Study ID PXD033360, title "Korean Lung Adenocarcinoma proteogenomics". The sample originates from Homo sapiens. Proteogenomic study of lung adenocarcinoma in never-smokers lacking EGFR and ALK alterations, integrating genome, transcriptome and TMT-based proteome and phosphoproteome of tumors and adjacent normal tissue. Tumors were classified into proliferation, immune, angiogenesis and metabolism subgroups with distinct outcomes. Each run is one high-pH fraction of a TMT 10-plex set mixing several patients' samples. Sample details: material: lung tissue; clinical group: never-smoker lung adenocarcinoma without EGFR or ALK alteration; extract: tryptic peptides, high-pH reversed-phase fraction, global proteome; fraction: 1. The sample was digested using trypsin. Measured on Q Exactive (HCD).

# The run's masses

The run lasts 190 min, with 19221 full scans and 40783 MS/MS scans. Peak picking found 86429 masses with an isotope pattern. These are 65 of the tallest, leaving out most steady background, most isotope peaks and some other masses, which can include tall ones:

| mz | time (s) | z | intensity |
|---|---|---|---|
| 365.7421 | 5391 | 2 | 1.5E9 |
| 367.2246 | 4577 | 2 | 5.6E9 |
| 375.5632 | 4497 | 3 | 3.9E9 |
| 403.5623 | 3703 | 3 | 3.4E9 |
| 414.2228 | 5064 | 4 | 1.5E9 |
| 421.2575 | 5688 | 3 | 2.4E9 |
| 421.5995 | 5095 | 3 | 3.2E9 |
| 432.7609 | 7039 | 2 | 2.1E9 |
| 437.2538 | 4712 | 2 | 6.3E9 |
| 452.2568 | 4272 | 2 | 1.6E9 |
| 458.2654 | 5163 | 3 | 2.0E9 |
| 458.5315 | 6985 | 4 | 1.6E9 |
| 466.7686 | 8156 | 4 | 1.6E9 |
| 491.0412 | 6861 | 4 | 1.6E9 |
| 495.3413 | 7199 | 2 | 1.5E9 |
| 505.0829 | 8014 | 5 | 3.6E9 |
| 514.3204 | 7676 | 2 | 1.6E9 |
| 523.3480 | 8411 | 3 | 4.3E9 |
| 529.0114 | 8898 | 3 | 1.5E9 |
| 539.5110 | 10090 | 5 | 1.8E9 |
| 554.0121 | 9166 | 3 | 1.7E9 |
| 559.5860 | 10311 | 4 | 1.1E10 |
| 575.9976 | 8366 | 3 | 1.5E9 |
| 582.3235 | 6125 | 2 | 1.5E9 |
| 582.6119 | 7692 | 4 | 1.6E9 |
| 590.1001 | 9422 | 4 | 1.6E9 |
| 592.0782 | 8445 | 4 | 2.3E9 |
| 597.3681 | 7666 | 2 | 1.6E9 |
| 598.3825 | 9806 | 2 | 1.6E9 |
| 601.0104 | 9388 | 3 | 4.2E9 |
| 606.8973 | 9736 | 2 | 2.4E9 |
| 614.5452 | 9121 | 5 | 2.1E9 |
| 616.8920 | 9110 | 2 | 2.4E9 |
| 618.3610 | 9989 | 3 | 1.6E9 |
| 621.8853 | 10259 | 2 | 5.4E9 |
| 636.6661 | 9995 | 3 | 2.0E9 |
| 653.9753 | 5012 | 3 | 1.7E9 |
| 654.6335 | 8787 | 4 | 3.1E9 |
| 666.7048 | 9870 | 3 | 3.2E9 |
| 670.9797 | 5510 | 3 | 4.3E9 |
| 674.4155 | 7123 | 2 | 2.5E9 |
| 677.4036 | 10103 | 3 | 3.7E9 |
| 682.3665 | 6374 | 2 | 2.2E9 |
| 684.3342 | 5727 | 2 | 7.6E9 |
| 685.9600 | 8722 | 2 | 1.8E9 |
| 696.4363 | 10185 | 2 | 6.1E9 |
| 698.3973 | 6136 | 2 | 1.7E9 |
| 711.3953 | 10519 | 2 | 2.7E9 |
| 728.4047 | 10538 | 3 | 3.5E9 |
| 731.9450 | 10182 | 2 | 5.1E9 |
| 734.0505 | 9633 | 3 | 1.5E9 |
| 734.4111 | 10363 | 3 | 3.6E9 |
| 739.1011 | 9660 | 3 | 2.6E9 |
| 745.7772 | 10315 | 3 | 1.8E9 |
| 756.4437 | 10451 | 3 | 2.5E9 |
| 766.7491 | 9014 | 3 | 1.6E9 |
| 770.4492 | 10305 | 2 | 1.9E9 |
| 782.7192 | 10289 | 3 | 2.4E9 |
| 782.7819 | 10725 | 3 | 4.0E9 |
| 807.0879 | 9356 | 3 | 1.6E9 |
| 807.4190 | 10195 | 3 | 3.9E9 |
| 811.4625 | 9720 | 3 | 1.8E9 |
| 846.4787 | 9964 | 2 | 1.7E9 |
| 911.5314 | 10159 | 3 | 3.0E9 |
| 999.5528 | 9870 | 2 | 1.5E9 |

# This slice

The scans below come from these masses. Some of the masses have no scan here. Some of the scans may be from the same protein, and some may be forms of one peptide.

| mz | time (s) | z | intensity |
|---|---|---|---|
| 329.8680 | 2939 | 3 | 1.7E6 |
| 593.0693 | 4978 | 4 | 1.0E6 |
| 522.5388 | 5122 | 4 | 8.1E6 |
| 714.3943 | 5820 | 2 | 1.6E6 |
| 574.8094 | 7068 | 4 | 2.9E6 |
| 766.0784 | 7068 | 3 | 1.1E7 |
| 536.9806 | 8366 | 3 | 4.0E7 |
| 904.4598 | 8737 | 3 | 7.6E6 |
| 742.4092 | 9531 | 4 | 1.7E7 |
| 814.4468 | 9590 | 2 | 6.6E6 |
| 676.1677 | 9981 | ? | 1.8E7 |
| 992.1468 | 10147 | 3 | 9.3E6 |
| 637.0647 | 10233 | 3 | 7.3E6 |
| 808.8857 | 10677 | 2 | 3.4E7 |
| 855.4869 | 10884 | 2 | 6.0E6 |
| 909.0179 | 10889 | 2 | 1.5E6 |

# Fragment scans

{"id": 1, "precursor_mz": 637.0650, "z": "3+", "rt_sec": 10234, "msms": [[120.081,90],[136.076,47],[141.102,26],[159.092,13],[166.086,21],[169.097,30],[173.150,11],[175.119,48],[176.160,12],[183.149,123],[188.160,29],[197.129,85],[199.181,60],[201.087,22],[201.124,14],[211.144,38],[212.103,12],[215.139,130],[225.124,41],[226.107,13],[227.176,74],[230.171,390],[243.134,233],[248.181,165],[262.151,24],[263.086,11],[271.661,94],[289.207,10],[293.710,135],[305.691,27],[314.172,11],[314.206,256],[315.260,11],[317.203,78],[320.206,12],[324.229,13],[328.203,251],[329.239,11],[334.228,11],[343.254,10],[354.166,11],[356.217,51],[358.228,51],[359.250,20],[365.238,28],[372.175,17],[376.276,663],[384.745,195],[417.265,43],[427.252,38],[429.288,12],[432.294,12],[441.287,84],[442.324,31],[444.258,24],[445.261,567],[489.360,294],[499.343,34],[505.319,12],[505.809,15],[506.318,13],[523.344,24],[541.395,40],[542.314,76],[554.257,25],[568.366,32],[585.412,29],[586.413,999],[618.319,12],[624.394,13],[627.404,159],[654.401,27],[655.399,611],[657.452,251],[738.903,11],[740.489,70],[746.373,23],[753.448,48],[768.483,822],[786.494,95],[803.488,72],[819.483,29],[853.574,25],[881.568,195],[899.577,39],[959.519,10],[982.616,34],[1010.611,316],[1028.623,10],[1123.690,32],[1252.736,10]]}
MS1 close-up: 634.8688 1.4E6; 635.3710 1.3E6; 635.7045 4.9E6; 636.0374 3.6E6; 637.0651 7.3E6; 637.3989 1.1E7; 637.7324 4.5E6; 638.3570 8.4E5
Fragment annotation: 376.276 = y1, 489.360 = y2, 586.413 = y3, 293.710 = y3²⁺, 657.452 = y4, 786.494 = y5, 899.577 = y6, 1028.623 = y7, 317.203 = b1, 445.261 = b2, 542.314 = b3, 655.399 = b4, 768.483 = b5, 881.568 = b6, 1010.611 = b7, 1123.690 = b8, 1252.736 = b9, 359.250 = y1-NH3, 384.745 = y5-H2O²⁺, 441.287 = y6-H2O²⁺, 505.809 = y7-H2O²⁺, 427.252 = b2-H2O, 289.207 = a1, 417.265 = a2, 627.404 = a4, 740.489 = a5, 853.574 = a6, 982.616 = a7, 141.102 = internal AP-CO, 169.097 = internal AP, 183.149 = internal PI-CO, 199.181 = internal IL-CO, 201.087 = internal EA, 211.144 = internal PI, 215.139 = internal LE-CO, 225.124 = internal LE-H2O, 227.176 = internal IL, 243.134 = internal LE, 314.172 = internal LEA, 324.229 = internal PIL, 354.166 = internal ELE-H2O, 356.217 = internal LLE, 372.175 = internal ELE, 230.171 = cleaved tag
Best candidate: (tmt)-SQPILLELEAPLK(tmt)
Confidence in the match: near certain, 99%
From: Serine/threonine-protein phosphatase PP1-beta catalytic subunit (PPP1CB, P62140) (or a close relative)

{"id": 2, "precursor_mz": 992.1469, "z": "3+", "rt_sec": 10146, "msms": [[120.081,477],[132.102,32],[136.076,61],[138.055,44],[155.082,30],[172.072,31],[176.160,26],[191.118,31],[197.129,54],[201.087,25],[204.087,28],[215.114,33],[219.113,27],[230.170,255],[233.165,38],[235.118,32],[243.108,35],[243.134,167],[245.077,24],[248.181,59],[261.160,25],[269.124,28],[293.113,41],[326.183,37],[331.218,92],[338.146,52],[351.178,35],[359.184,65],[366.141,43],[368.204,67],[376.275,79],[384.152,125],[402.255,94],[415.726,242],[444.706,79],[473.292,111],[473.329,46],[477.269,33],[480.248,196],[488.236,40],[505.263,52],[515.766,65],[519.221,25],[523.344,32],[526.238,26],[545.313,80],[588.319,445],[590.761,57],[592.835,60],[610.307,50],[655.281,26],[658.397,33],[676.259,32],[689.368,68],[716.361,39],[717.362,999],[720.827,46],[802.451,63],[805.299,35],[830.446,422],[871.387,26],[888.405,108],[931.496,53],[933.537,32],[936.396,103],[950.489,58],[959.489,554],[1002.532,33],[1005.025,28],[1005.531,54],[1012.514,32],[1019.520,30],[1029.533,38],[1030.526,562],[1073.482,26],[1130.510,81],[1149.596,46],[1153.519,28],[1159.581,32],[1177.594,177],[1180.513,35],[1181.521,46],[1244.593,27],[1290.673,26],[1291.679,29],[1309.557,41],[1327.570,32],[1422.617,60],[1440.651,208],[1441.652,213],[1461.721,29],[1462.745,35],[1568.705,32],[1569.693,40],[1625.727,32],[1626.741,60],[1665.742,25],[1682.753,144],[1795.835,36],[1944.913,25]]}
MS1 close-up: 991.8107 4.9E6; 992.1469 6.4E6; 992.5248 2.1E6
Fragment annotation: 132.102 = y1, 936.396 = y9, 1440.651 = y14, 720.827 = y14²⁺, 1568.705 = y16, 1625.727 = y17, 1682.753 = y18, 1795.835 = y19, 331.218 = b1, 402.255 = b2, 473.292 = b3, 588.319 = b4, 717.362 = b5, 830.446 = b6, 959.489 = b7, 1030.526 = b8, 1177.594 = b9, 1290.673 = b10, 950.489 = b18²⁺, 243.134 = y2-H2O, 1012.514 = b8-H2O, 1159.581 = b9-H2O, 689.368 = a5, 802.451 = a6, 931.496 = a7, 1002.532 = a8, 1149.596 = a9, 155.082 = internal PG, 172.072 = internal GGG, 191.118 = internal AF-CO, 201.087 = internal EA, 219.113 = internal AF, 233.165 = internal FL-CO, 235.118 = internal HP, 243.108 = internal GGGA, 245.077 = internal DE, 261.160 = internal FL, 269.124 = internal PGGG, 293.113 = internal YE, 368.204 = internal PGGR, 384.152 = internal PGGGD, 505.263 = internal PGGRH, 120.081 = Imm-F, 136.076 = Imm-Y, 230.170 = cleaved tag, 1291.679 = b10 isotope, 1441.652 = y14 isotope, 1626.741 = y17 isotope
Best candidate: (tmt)-TAADELEAFLGGGAPGGRHPGGGDYEEL as its M+2 isotope
Confidence in the match: near certain, 99%
From: Rab-like protein 6 (RABL6, Q3YEC7)

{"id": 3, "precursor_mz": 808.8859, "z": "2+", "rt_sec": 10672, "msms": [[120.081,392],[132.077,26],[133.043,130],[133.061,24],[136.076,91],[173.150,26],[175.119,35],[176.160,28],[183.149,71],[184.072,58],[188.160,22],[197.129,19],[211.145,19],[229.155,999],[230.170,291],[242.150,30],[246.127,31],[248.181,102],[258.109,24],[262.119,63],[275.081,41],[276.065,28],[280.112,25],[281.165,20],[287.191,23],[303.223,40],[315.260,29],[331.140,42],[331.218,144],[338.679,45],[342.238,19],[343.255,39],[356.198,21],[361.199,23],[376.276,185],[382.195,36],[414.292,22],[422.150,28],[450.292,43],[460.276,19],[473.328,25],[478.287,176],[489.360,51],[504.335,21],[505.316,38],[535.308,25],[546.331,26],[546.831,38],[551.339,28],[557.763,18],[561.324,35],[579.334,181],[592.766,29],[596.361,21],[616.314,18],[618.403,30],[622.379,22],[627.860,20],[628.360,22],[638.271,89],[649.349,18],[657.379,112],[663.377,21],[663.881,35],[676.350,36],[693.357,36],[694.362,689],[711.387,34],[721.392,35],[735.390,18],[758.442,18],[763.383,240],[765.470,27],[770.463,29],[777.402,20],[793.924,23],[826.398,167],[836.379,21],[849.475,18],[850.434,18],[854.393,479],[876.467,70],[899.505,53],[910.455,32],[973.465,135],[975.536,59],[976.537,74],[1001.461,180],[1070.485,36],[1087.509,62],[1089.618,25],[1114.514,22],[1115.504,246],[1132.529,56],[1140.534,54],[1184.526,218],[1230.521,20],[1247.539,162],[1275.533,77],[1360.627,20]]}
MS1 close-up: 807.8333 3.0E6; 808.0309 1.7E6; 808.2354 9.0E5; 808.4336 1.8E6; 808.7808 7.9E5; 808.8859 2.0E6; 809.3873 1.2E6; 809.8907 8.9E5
Fragment annotation: 229.155 = y2, 342.238 = y3, 616.314 = y5, 763.383 = y6, 331.218 = b1, 478.287 = b2, 579.334 = b3, 694.362 = b4, 854.393 = b5, 1001.461 = b6, 1115.504 = b7, 1275.533 = b8, 211.145 = y2-H2O, 460.276 = b2-H2O, 561.324 = b3-H2O, 676.350 = b4-H2O, 836.379 = b5-H2O, 303.223 = a1, 450.292 = a2, 551.339 = a3, 826.398 = a5, 973.465 = a6, 1087.509 = a7, 1247.539 = a8, 262.119 = internal FN, 275.081 = internal NC(cam), 276.065 = internal DC(cam), 422.150 = internal C(cam)FN, 120.081 = Imm-F, 133.043 = Imm-C(cam), 230.170 = cleaved tag
Best candidate: (tmt)-TFTDC(cam)FNC(cam)LPI
Confidence in the match: near certain, 99%
From: Serine/threonine-protein phosphatase PP1-beta catalytic subunit (PPP1CB, P62140) (or a close relative)

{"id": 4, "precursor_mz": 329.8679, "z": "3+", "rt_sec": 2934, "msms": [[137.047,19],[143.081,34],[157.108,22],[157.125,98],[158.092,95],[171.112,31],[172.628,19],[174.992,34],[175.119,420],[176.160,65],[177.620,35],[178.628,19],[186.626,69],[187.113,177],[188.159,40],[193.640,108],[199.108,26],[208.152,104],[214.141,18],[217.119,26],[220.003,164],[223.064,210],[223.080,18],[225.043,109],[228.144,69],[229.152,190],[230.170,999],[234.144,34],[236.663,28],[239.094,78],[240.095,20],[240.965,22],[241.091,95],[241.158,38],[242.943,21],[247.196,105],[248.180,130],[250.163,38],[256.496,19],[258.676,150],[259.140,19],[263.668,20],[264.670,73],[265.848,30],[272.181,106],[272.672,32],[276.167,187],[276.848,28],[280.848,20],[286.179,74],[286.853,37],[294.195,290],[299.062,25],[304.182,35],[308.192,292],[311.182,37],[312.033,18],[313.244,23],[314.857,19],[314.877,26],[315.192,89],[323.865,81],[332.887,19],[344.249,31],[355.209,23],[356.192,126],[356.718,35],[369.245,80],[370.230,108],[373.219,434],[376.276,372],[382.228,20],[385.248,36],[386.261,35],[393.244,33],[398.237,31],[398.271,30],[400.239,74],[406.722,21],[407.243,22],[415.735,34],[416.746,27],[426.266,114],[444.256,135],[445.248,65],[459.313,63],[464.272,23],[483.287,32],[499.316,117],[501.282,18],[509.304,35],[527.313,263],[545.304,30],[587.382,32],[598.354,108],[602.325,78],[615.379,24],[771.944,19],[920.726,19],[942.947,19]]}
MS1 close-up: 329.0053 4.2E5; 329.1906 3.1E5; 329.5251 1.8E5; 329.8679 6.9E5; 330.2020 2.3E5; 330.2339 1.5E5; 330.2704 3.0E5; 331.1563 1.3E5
Fragment annotation: 175.119 = y1, 276.167 = y2, 373.219 = y3, 187.113 = y3²⁺, 444.256 = y4, 545.304 = y5, 602.325 = y6, 193.640 = b1²⁺, 272.672 = b3²⁺, 615.379 = b4, 308.192 = b4²⁺, 356.718 = b5²⁺, 407.243 = b6²⁺, 157.108 = y1-H2O, 158.092 = y1-NH3, 259.140 = y2-NH3, 355.209 = y3-H2O, 356.192 = y3-NH3, 426.266 = b2-NH3, 527.313 = b3-NH3, 263.668 = b3-H2O²⁺, 598.354 = b4-NH3, 398.237 = b6-H2O²⁺, 587.382 = a4, 323.865 = prec-H2O³⁺, 230.170 = cleaved tag
Best candidate: (tmt)-RGTAPTR
Confidence in the match: near certain, 99%
From: Rab-like protein 6 (RABL6, Q3YEC7)

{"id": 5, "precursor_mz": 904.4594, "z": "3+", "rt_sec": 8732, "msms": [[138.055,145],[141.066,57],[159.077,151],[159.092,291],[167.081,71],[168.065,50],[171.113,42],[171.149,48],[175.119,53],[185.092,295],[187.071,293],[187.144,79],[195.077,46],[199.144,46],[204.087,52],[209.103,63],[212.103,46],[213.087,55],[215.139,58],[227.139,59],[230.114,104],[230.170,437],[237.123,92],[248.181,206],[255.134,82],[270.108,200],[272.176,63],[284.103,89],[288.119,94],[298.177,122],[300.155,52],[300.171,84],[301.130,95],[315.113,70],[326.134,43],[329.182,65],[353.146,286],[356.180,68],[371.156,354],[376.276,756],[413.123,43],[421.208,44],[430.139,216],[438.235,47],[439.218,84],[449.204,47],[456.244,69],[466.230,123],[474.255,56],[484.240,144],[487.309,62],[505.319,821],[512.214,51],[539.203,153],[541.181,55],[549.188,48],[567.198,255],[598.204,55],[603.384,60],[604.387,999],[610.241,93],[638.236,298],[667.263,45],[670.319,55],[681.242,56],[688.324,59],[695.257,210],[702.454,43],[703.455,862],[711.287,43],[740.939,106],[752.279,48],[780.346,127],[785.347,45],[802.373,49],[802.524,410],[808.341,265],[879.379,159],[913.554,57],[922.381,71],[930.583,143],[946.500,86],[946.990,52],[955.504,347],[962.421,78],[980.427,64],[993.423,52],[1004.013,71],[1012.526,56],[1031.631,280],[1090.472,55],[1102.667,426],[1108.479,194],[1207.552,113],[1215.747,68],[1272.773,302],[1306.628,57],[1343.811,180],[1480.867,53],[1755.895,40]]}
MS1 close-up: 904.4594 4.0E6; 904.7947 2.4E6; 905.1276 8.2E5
Fragment annotation: 376.276 = y1, 505.319 = y2, 604.387 = y3, 703.455 = y4, 802.524 = y5, 930.583 = y6, 1031.631 = y7, 1102.667 = y8, 1215.747 = y9, 1272.773 = y10, 1343.811 = y11, 1480.867 = y12, 740.939 = y12²⁺, 955.504 = y16²⁺, 1012.526 = y17²⁺, 187.071 = b2, 288.119 = b3, 688.324 = b6, 802.373 = b7, 487.309 = y2-H2O, 913.554 = y6-NH3, 946.500 = y16-H2O²⁺, 946.990 = y16-NH3²⁺, 1004.013 = y17-NH3²⁺, 270.108 = b3-H2O, 371.156 = b4-H2O, 484.240 = b5-H2O, 670.319 = b6-H2O, 785.347 = b7-NH3, 159.077 = a2, 171.113 = internal GI, 171.149 = internal VV-CO, 187.144 = internal TL-CO, 199.144 = internal VV, 209.103 = internal HA, 212.103 = internal NP, 215.139 = internal TL, 230.114 = internal TQ, 272.176 = internal LW-CO, 300.171 = internal LW, 301.130 = internal WN, 315.113 = internal PGC(cam), 329.182 = internal TQV, 413.123 = internal C(cam)DH, 430.139 = internal PGC(cam)D, 567.198 = internal PGC(cam)DH, 638.236 = internal PGC(cam)DHA, 159.092 = Imm-W, 230.170 = cleaved tag
Best candidate: GETTLWNPGC(cam)DHAGIATQVVVEK(tmt)
Confidence in the match: near certain, 99%
From: Valine--tRNA ligase (VARS1, P26640)

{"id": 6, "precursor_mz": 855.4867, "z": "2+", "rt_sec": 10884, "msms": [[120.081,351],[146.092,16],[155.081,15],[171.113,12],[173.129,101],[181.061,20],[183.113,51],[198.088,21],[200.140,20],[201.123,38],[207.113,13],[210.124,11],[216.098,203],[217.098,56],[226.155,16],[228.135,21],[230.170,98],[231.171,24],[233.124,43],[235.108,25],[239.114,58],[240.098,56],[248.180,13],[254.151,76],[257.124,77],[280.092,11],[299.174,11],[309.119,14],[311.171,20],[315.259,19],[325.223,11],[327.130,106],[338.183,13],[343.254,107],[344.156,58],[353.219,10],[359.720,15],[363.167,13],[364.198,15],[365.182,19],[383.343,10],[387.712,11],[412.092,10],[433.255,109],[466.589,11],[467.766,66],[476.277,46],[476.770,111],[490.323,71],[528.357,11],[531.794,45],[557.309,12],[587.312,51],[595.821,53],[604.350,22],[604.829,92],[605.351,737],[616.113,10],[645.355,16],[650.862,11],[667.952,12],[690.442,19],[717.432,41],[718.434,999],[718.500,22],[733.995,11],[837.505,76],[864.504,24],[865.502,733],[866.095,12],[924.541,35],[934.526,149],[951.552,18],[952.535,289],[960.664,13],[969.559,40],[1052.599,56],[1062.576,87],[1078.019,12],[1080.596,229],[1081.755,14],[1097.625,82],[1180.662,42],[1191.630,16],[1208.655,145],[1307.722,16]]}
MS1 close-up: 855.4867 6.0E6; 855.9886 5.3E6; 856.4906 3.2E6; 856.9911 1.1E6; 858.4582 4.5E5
Fragment annotation: 231.171 = y2, 343.254 = b1, 490.323 = b2, 605.351 = b3, 718.434 = b4, 865.502 = b5, 952.535 = b6, 1080.596 = b7, 1208.655 = b8, 1307.722 = b9, 934.526 = b6-H2O, 1062.576 = b7-H2O, 1191.630 = b8-NH3, 315.259 = a1, 690.442 = a4, 837.505 = a5, 924.541 = a6, 1052.599 = a7, 1180.662 = a8, 171.113 = internal VA, 173.129 = internal TV-CO, 183.113 = internal TV-H2O, 198.088 = internal SQ-H2O, 200.140 = internal QV-CO, 201.123 = internal TV, 207.113 = internal FS-CO, 216.098 = internal SQ, 217.098 = internal FS-H2O, 228.135 = internal QV, 235.108 = internal FS, 257.124 = internal QQ, 299.174 = internal QVA, 344.156 = internal SQQ, 363.167 = internal FSQ, 120.081 = Imm-F, 230.170 = cleaved tag
Best candidate: (tmt)-LFDIFSQQVATVI
Confidence in the match: near certain, 99%
From: Vacuolar protein sorting-associated protein 35 (VPS35, Q96QK1)

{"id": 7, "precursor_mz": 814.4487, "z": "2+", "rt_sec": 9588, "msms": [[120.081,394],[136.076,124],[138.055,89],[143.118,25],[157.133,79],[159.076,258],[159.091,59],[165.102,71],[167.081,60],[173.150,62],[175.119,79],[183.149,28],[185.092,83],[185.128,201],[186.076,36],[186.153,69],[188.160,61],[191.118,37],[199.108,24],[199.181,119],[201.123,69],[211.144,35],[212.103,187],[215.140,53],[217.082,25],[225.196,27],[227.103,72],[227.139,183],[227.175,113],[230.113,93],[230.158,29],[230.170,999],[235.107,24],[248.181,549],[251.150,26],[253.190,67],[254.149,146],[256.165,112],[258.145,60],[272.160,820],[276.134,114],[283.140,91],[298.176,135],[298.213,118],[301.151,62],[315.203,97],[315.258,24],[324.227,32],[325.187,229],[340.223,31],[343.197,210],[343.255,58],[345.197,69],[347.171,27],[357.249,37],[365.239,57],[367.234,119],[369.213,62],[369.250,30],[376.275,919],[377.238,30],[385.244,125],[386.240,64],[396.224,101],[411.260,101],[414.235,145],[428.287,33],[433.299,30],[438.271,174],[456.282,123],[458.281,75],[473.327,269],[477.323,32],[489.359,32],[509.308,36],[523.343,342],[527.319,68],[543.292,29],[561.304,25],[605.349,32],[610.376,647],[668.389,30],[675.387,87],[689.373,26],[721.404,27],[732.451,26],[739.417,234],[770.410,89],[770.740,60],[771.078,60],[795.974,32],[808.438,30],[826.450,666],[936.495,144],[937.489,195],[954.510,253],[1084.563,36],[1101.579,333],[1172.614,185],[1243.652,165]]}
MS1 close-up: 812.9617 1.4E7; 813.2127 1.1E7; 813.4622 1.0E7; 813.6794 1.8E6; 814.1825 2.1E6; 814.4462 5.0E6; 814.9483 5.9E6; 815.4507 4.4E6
Fragment annotation: 376.275 = y1, 523.343 = y2, 610.376 = y3, 739.417 = y4, 826.450 = y5, 954.510 = y6, 1101.579 = y7, 1172.614 = y8, 1243.652 = y9, 159.076 = b2, 272.160 = b3, 385.244 = b4, 456.282 = b5, 527.319 = b6, 721.404 = y4-H2O, 808.438 = y5-H2O, 936.495 = y6-H2O, 937.489 = y6-NH3, 254.149 = b3-H2O, 367.234 = b4-H2O, 438.271 = b5-H2O, 509.308 = b6-H2O, 357.249 = a4, 428.287 = a5, 157.133 = internal AL-CO, 185.128 = internal AL, 199.181 = internal LL-CO, 217.082 = internal SE, 227.175 = internal LL, 235.107 = internal SF, 256.165 = internal LAA, 276.134 = internal FQ, 298.213 = internal ALL, 347.171 = internal AFQ, 369.250 = internal ALLA, 120.081 = Imm-F, 230.170 = cleaved tag
Best candidate: SALLAAFQSESFK(tmt)
Confidence in the match: near certain, 99%
From: Protein DOP1B (DOP1B, Q9Y3R5)

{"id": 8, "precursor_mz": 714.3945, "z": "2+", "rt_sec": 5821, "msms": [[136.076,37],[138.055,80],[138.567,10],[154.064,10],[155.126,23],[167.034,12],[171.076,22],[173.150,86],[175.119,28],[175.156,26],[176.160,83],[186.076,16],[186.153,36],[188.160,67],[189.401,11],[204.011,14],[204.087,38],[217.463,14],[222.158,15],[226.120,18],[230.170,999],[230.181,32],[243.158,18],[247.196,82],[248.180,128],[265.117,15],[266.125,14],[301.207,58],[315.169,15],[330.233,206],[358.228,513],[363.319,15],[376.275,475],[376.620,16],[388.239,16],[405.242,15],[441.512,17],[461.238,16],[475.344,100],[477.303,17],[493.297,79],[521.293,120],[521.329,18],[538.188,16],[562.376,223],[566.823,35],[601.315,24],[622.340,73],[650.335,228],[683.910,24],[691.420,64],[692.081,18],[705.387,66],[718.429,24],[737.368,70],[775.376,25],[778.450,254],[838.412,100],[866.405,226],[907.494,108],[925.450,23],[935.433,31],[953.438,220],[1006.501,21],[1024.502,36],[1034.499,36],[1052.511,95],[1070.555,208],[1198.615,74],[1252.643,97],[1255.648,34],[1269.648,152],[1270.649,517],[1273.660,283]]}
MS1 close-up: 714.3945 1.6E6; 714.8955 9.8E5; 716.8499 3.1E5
Fragment annotation: 376.275 = y1, 475.344 = y2, 562.376 = y3, 691.420 = y4, 778.450 = y5, 907.494 = y6, 1070.555 = y7, 358.228 = b1, 521.293 = b2, 650.335 = b3, 737.368 = b4, 866.405 = b5, 953.438 = b6, 1052.511 = b7, 935.433 = b6-H2O, 1034.499 = b7-H2O, 330.233 = a1, 493.297 = a2, 622.340 = a3, 838.412 = a5, 925.450 = a6, 705.387 = prec-H2O²⁺, 136.076 = Imm-Y, 230.170 = cleaved tag
Best candidate: (tmt)-QYESESVK(tmt)
Confidence in the match: near certain, 99%
From: Protein DOP1B (DOP1B, Q9Y3R5)

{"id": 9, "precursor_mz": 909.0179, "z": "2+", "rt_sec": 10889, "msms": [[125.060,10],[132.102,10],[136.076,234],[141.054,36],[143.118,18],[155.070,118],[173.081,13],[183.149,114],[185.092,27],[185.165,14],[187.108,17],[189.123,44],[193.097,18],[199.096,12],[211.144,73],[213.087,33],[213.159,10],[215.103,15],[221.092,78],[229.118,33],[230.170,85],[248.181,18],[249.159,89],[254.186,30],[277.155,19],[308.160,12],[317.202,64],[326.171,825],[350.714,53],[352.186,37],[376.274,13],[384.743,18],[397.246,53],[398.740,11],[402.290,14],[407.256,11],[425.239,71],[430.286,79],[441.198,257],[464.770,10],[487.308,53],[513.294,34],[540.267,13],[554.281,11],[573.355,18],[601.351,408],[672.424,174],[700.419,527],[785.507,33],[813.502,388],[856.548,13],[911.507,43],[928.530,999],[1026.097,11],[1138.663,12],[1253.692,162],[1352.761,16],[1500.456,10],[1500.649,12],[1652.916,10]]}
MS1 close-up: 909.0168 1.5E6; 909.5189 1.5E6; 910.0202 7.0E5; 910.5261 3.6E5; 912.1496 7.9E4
Fragment annotation: 132.102 = y1, 189.123 = y2, 352.186 = y3, 317.202 = b1, 430.286 = b2, 487.308 = b3, 601.351 = b4, 700.419 = b5, 813.502 = b6, 928.530 = b7, 1138.663 = b9, 1253.692 = b10, 1352.761 = b11, 911.507 = b7-NH3, 402.290 = a2, 573.355 = a4, 672.424 = a5, 785.507 = a6, 183.149 = internal PL-CO, 185.092 = internal DP-CO, 185.165 = internal VI-CO, 187.108 = internal DV-CO, 193.097 = internal YG-CO, 211.144 = internal PL, 213.087 = internal DP, 213.159 = internal VI, 215.103 = internal DV, 221.092 = internal YG, 229.118 = internal ID, 249.159 = internal IY-CO, 277.155 = internal IY, 326.171 = internal IDP, 425.239 = internal VIDP, 441.198 = internal DPLD, 136.076 = Imm-Y, 230.170 = cleaved tag
Best candidate: (tmt)-SLGNVIDPLDVIYGI
Confidence in the match: near certain, 99%
From: Valine--tRNA ligase (VARS1, P26640)

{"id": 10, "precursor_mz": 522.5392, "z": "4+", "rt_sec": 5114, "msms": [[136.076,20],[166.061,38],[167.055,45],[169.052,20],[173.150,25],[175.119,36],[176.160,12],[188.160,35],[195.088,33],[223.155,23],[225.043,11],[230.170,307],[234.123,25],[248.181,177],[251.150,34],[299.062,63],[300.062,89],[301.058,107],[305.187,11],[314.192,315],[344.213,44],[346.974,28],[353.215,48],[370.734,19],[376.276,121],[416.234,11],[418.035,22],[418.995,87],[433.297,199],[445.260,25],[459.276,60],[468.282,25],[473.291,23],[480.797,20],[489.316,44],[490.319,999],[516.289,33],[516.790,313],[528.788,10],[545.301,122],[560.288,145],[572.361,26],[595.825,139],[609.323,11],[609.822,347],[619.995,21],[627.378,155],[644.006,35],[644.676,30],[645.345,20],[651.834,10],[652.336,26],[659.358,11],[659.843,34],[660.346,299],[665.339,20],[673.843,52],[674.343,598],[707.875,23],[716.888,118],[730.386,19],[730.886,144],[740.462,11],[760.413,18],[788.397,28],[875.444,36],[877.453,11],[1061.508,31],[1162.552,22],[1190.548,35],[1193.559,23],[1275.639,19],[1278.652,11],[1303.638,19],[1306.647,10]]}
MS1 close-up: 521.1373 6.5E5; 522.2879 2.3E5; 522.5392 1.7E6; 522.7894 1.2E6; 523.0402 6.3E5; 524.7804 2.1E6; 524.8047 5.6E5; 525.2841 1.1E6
Fragment annotation: 376.276 = y1, 433.297 = y2, 490.319 = y3, 627.378 = y4, 314.192 = y4²⁺, 740.462 = y5, 370.734 = y5²⁺, 344.213 = b1, 445.260 = b2, 560.288 = b3, 459.276 = b4²⁺, 516.790 = b5²⁺, 545.301 = b6²⁺, 609.822 = b7²⁺, 674.343 = b8²⁺, 730.886 = b9²⁺, 473.291 = y3-NH3, 665.339 = b8-H2O²⁺, 195.088 = internal HG, 223.155 = internal LH-CO, 251.150 = internal LH, 645.345 = internal DK(tmt)N(deam)G, 659.358 = internal K(tmt)N(deam)GE, 230.170 = cleaved tag
Best candidate: (tmt)-NTDK(tmt)N(deam)GEELHGGK(tmt)
Confidence in the match: near certain, 98%
From: Vacuolar protein sorting-associated protein 35 (VPS35, Q96QK1)

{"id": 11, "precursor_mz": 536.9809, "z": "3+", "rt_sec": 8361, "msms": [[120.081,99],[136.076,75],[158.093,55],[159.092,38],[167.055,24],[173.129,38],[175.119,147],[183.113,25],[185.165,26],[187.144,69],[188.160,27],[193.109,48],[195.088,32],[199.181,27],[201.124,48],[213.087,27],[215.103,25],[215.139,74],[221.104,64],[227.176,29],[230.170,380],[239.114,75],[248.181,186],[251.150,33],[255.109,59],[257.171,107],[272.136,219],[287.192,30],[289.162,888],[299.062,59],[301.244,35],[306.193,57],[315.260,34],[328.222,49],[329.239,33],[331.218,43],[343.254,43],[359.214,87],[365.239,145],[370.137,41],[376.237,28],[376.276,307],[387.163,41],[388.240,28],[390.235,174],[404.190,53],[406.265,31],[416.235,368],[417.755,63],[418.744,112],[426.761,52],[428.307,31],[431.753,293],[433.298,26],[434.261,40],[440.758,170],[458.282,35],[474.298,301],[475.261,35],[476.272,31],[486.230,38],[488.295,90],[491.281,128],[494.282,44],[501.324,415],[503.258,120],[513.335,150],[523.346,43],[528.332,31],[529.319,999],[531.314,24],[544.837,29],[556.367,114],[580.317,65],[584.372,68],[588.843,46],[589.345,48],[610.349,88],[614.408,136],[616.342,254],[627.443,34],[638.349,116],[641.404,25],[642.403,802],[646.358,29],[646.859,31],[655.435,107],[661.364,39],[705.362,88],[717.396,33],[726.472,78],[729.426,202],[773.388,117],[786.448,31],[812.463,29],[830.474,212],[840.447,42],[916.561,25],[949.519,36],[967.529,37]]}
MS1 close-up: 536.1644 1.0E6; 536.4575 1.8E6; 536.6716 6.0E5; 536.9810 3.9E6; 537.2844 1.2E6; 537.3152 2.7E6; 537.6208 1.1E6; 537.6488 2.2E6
Fragment annotation: 175.119 = y1, 289.162 = y2, 404.190 = y3, 503.258 = y4, 616.342 = y5, 729.426 = y6, 830.474 = y7, 967.529 = y8, 359.214 = b1, 416.235 = b2, 529.319 = b3, 642.403 = b4, 390.235 = b5²⁺, 440.758 = b6²⁺, 158.093 = y1-NH3, 272.136 = y2-NH3, 387.163 = y3-NH3, 486.230 = y4-NH3, 812.463 = y7-H2O, 949.519 = y8-H2O, 475.261 = y8-H2O²⁺, 588.843 = y10-NH3²⁺, 431.753 = b6-H2O²⁺, 488.295 = b7-H2O²⁺, 544.837 = b8-H2O²⁺, 331.218 = a1, 388.240 = a2, 501.324 = a3, 614.408 = a4, 187.144 = internal TL-CO, 199.181 = internal II-CO, 215.103 = internal VD, 215.139 = internal TL, 221.104 = internal HT-H2O, 227.176 = internal II, 239.114 = internal HT, 251.150 = internal IH, 328.222 = internal TLI, 230.170 = cleaved tag, 589.345 = y10-NH3²⁺ isotope
Best candidate: (tmt)-EGIIHTLIVDNR
Confidence in the match: near certain, 99%
From: Fas apoptotic inhibitory molecule 1 (FAIM, Q9NVQ4)

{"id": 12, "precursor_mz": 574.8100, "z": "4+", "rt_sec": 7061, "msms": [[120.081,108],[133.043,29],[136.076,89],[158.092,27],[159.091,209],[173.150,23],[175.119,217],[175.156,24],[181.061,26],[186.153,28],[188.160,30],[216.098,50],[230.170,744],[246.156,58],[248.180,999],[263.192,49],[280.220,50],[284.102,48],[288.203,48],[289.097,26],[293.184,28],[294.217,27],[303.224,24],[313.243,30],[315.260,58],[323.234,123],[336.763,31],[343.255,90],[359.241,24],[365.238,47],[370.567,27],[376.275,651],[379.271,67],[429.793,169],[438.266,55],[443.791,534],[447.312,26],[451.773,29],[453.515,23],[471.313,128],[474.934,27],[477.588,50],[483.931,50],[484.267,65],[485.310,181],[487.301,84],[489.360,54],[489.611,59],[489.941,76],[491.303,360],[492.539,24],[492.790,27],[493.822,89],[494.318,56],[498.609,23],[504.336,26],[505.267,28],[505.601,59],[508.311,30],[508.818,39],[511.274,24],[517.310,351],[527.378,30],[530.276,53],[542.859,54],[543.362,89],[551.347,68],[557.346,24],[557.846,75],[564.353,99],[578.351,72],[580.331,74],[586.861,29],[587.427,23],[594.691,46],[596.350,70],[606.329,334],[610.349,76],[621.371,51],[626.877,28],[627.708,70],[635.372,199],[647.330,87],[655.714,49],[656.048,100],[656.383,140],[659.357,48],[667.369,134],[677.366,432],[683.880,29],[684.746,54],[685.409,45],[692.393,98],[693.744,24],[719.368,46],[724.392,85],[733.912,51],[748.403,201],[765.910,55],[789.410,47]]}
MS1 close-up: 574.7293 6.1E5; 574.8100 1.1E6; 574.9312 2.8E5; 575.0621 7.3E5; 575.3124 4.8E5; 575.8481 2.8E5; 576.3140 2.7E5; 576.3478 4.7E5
Fragment annotation: 376.275 = y1, 491.303 = y2, 246.156 = y2²⁺, 606.329 = y3, 677.366 = y4, 748.403 = y5, 587.427 = b1, 294.217 = b1²⁺, 379.271 = b3²⁺, 443.791 = b4²⁺, 517.310 = b5²⁺, 610.349 = b6²⁺, 667.369 = b7²⁺, 724.392 = b8²⁺, 659.357 = y4-H2O, 765.910 = b9-H2O²⁺, 159.091 = Imm-W, 230.170 = cleaved tag
Best candidate: (tmt)-K(tmt)LGEM(ox)WNNTAADDK(tmt)
Confidence in the match: near certain, 99%
From: High mobility group protein B1 (HMGB1, P09429) (or a close relative)

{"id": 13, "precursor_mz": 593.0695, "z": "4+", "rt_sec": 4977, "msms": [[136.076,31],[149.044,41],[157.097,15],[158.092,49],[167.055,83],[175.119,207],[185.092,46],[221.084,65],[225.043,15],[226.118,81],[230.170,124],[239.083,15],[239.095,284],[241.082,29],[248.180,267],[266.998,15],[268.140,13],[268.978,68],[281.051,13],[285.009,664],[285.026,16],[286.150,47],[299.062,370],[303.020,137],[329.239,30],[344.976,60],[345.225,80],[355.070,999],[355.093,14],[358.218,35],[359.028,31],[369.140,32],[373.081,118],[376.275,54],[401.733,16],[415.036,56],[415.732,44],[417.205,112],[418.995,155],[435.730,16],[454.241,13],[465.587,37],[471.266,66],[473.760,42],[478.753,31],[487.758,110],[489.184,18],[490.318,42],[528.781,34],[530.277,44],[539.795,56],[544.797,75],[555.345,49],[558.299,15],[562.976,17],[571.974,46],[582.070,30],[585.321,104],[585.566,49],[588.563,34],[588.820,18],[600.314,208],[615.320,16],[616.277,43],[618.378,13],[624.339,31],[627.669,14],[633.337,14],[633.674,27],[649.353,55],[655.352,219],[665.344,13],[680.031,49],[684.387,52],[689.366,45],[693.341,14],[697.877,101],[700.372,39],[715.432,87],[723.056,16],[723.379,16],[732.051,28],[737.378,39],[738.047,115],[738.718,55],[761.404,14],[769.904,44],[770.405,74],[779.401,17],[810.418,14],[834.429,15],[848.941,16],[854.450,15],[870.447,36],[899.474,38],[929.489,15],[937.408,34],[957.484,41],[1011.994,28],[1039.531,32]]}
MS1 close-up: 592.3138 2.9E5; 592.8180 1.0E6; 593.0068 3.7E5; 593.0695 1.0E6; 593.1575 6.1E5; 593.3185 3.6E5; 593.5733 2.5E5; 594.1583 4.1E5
Fragment annotation: 175.119 = y1, 471.266 = y4, 558.299 = y5, 655.352 = y6, 528.781 = y10²⁺, 585.321 = y11²⁺, 649.353 = y12²⁺, 697.877 = y13²⁺, 465.587 = y13³⁺, 769.904 = y15²⁺, 834.429 = y16²⁺, 329.239 = b1, 415.732 = b5²⁺, 487.758 = b7²⁺, 600.314 = b9²⁺, 700.372 = b11²⁺, 779.401 = b13²⁺, 571.974 = b14³⁺, 633.337 = b16³⁺, 689.366 = b18³⁺, 732.051 = b19³⁺, 158.092 = y1-NH3, 286.150 = y2-NH3, 454.241 = y4-NH3, 1039.531 = y10-NH3, 1011.994 = y19-NH3²⁺, 555.345 = b3-NH3, 684.387 = b4-NH3, 870.447 = b6-NH3, 435.730 = b6-NH3²⁺, 957.484 = b7-NH3, 478.753 = b7-H2O²⁺, 770.405 = b13-H2O²⁺, 848.941 = b14-NH3²⁺, 588.563 = prec-NH3⁴⁺, 230.170 = cleaved tag, 633.674 = b16³⁺ isotope
Best candidate: (tmt)-VSREEGSPQLSSARPSPAQR as its M+1 isotope
Confidence in the match: near certain, 99%
From: Pleckstrin homology domain-containing family G member 1 (PLEKHG1, Q9ULL1)

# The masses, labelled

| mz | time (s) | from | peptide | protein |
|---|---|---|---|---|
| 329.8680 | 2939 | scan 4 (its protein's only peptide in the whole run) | (tmt)-RGTAPTR | RABL6 (rests on one peptide) |
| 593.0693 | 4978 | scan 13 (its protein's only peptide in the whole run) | (tmt)-VSREEGSPQLSSARPSPAQR as its M+1 isotope | PLEKHG1 (rests on one peptide) |
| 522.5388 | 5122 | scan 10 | (tmt)-NTDK(tmt)N(deam)GEELHGGK(tmt) | VPS35 |
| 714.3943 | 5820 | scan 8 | (tmt)-QYESESVK(tmt) | DOP1B |
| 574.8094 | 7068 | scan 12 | (tmt)-K(tmt)LGEM(ox)WNNTAADDK(tmt) | HMGB1 (or a close relative) |
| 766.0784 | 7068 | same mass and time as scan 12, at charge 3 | (tmt)-K(tmt)LGEM(ox)WNNTAADDK(tmt) | HMGB1 (or a close relative) |
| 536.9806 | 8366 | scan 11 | (tmt)-EGIIHTLIVDNR | FAIM |
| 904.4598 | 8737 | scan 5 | GETTLWNPGC(cam)DHAGIATQVVVEK(tmt) | VARS1 |
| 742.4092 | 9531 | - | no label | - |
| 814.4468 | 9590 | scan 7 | SALLAAFQSESFK(tmt) | DOP1B |
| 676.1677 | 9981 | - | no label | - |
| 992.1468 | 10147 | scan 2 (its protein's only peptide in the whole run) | (tmt)-TAADELEAFLGGGAPGGRHPGGGDYEEL as its M+2 isotope | RABL6 (rests on one peptide) |
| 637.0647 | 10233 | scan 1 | (tmt)-SQPILLELEAPLK(tmt) | PPP1CB (or a close relative) |
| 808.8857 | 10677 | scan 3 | (tmt)-TFTDC(cam)FNC(cam)LPI | PPP1CB (or a close relative) |
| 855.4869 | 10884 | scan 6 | (tmt)-LFDIFSQQVATVI | VPS35 |
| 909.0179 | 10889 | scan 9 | (tmt)-SLGNVIDPLDVIYGI | VARS1 |

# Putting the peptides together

- Scans 1 and 3: 2 peptides of Serine/threonine-protein phosphatase PP1-beta catalytic subunit (PPP1CB, P62140). These scans cover residues 47-59 and 150-160 of its 327 residues. Each could also come from a close relative.
- Scans 2 and 4: 2 peptides of Rab-like protein 6 (RABL6, Q3YEC7). These scans cover residues 508-514 and 702-729 of its 729 residues.
- Scans 5 and 9: 2 peptides of Valine--tRNA ligase (VARS1, P26640). These scans cover residues 372-394 and 866-880 of its 1264 residues.
- Scans 6 and 10: 2 peptides of Vacuolar protein sorting-associated protein 35 (VPS35, Q96QK1). These scans cover residues 324-336 and 682-694 of its 796 residues.
- Scans 7 and 8: 2 peptides of Protein DOP1B (DOP1B, Q9Y3R5). These scans cover residues 1159-1171 and 1555-1562 of its 2298 residues.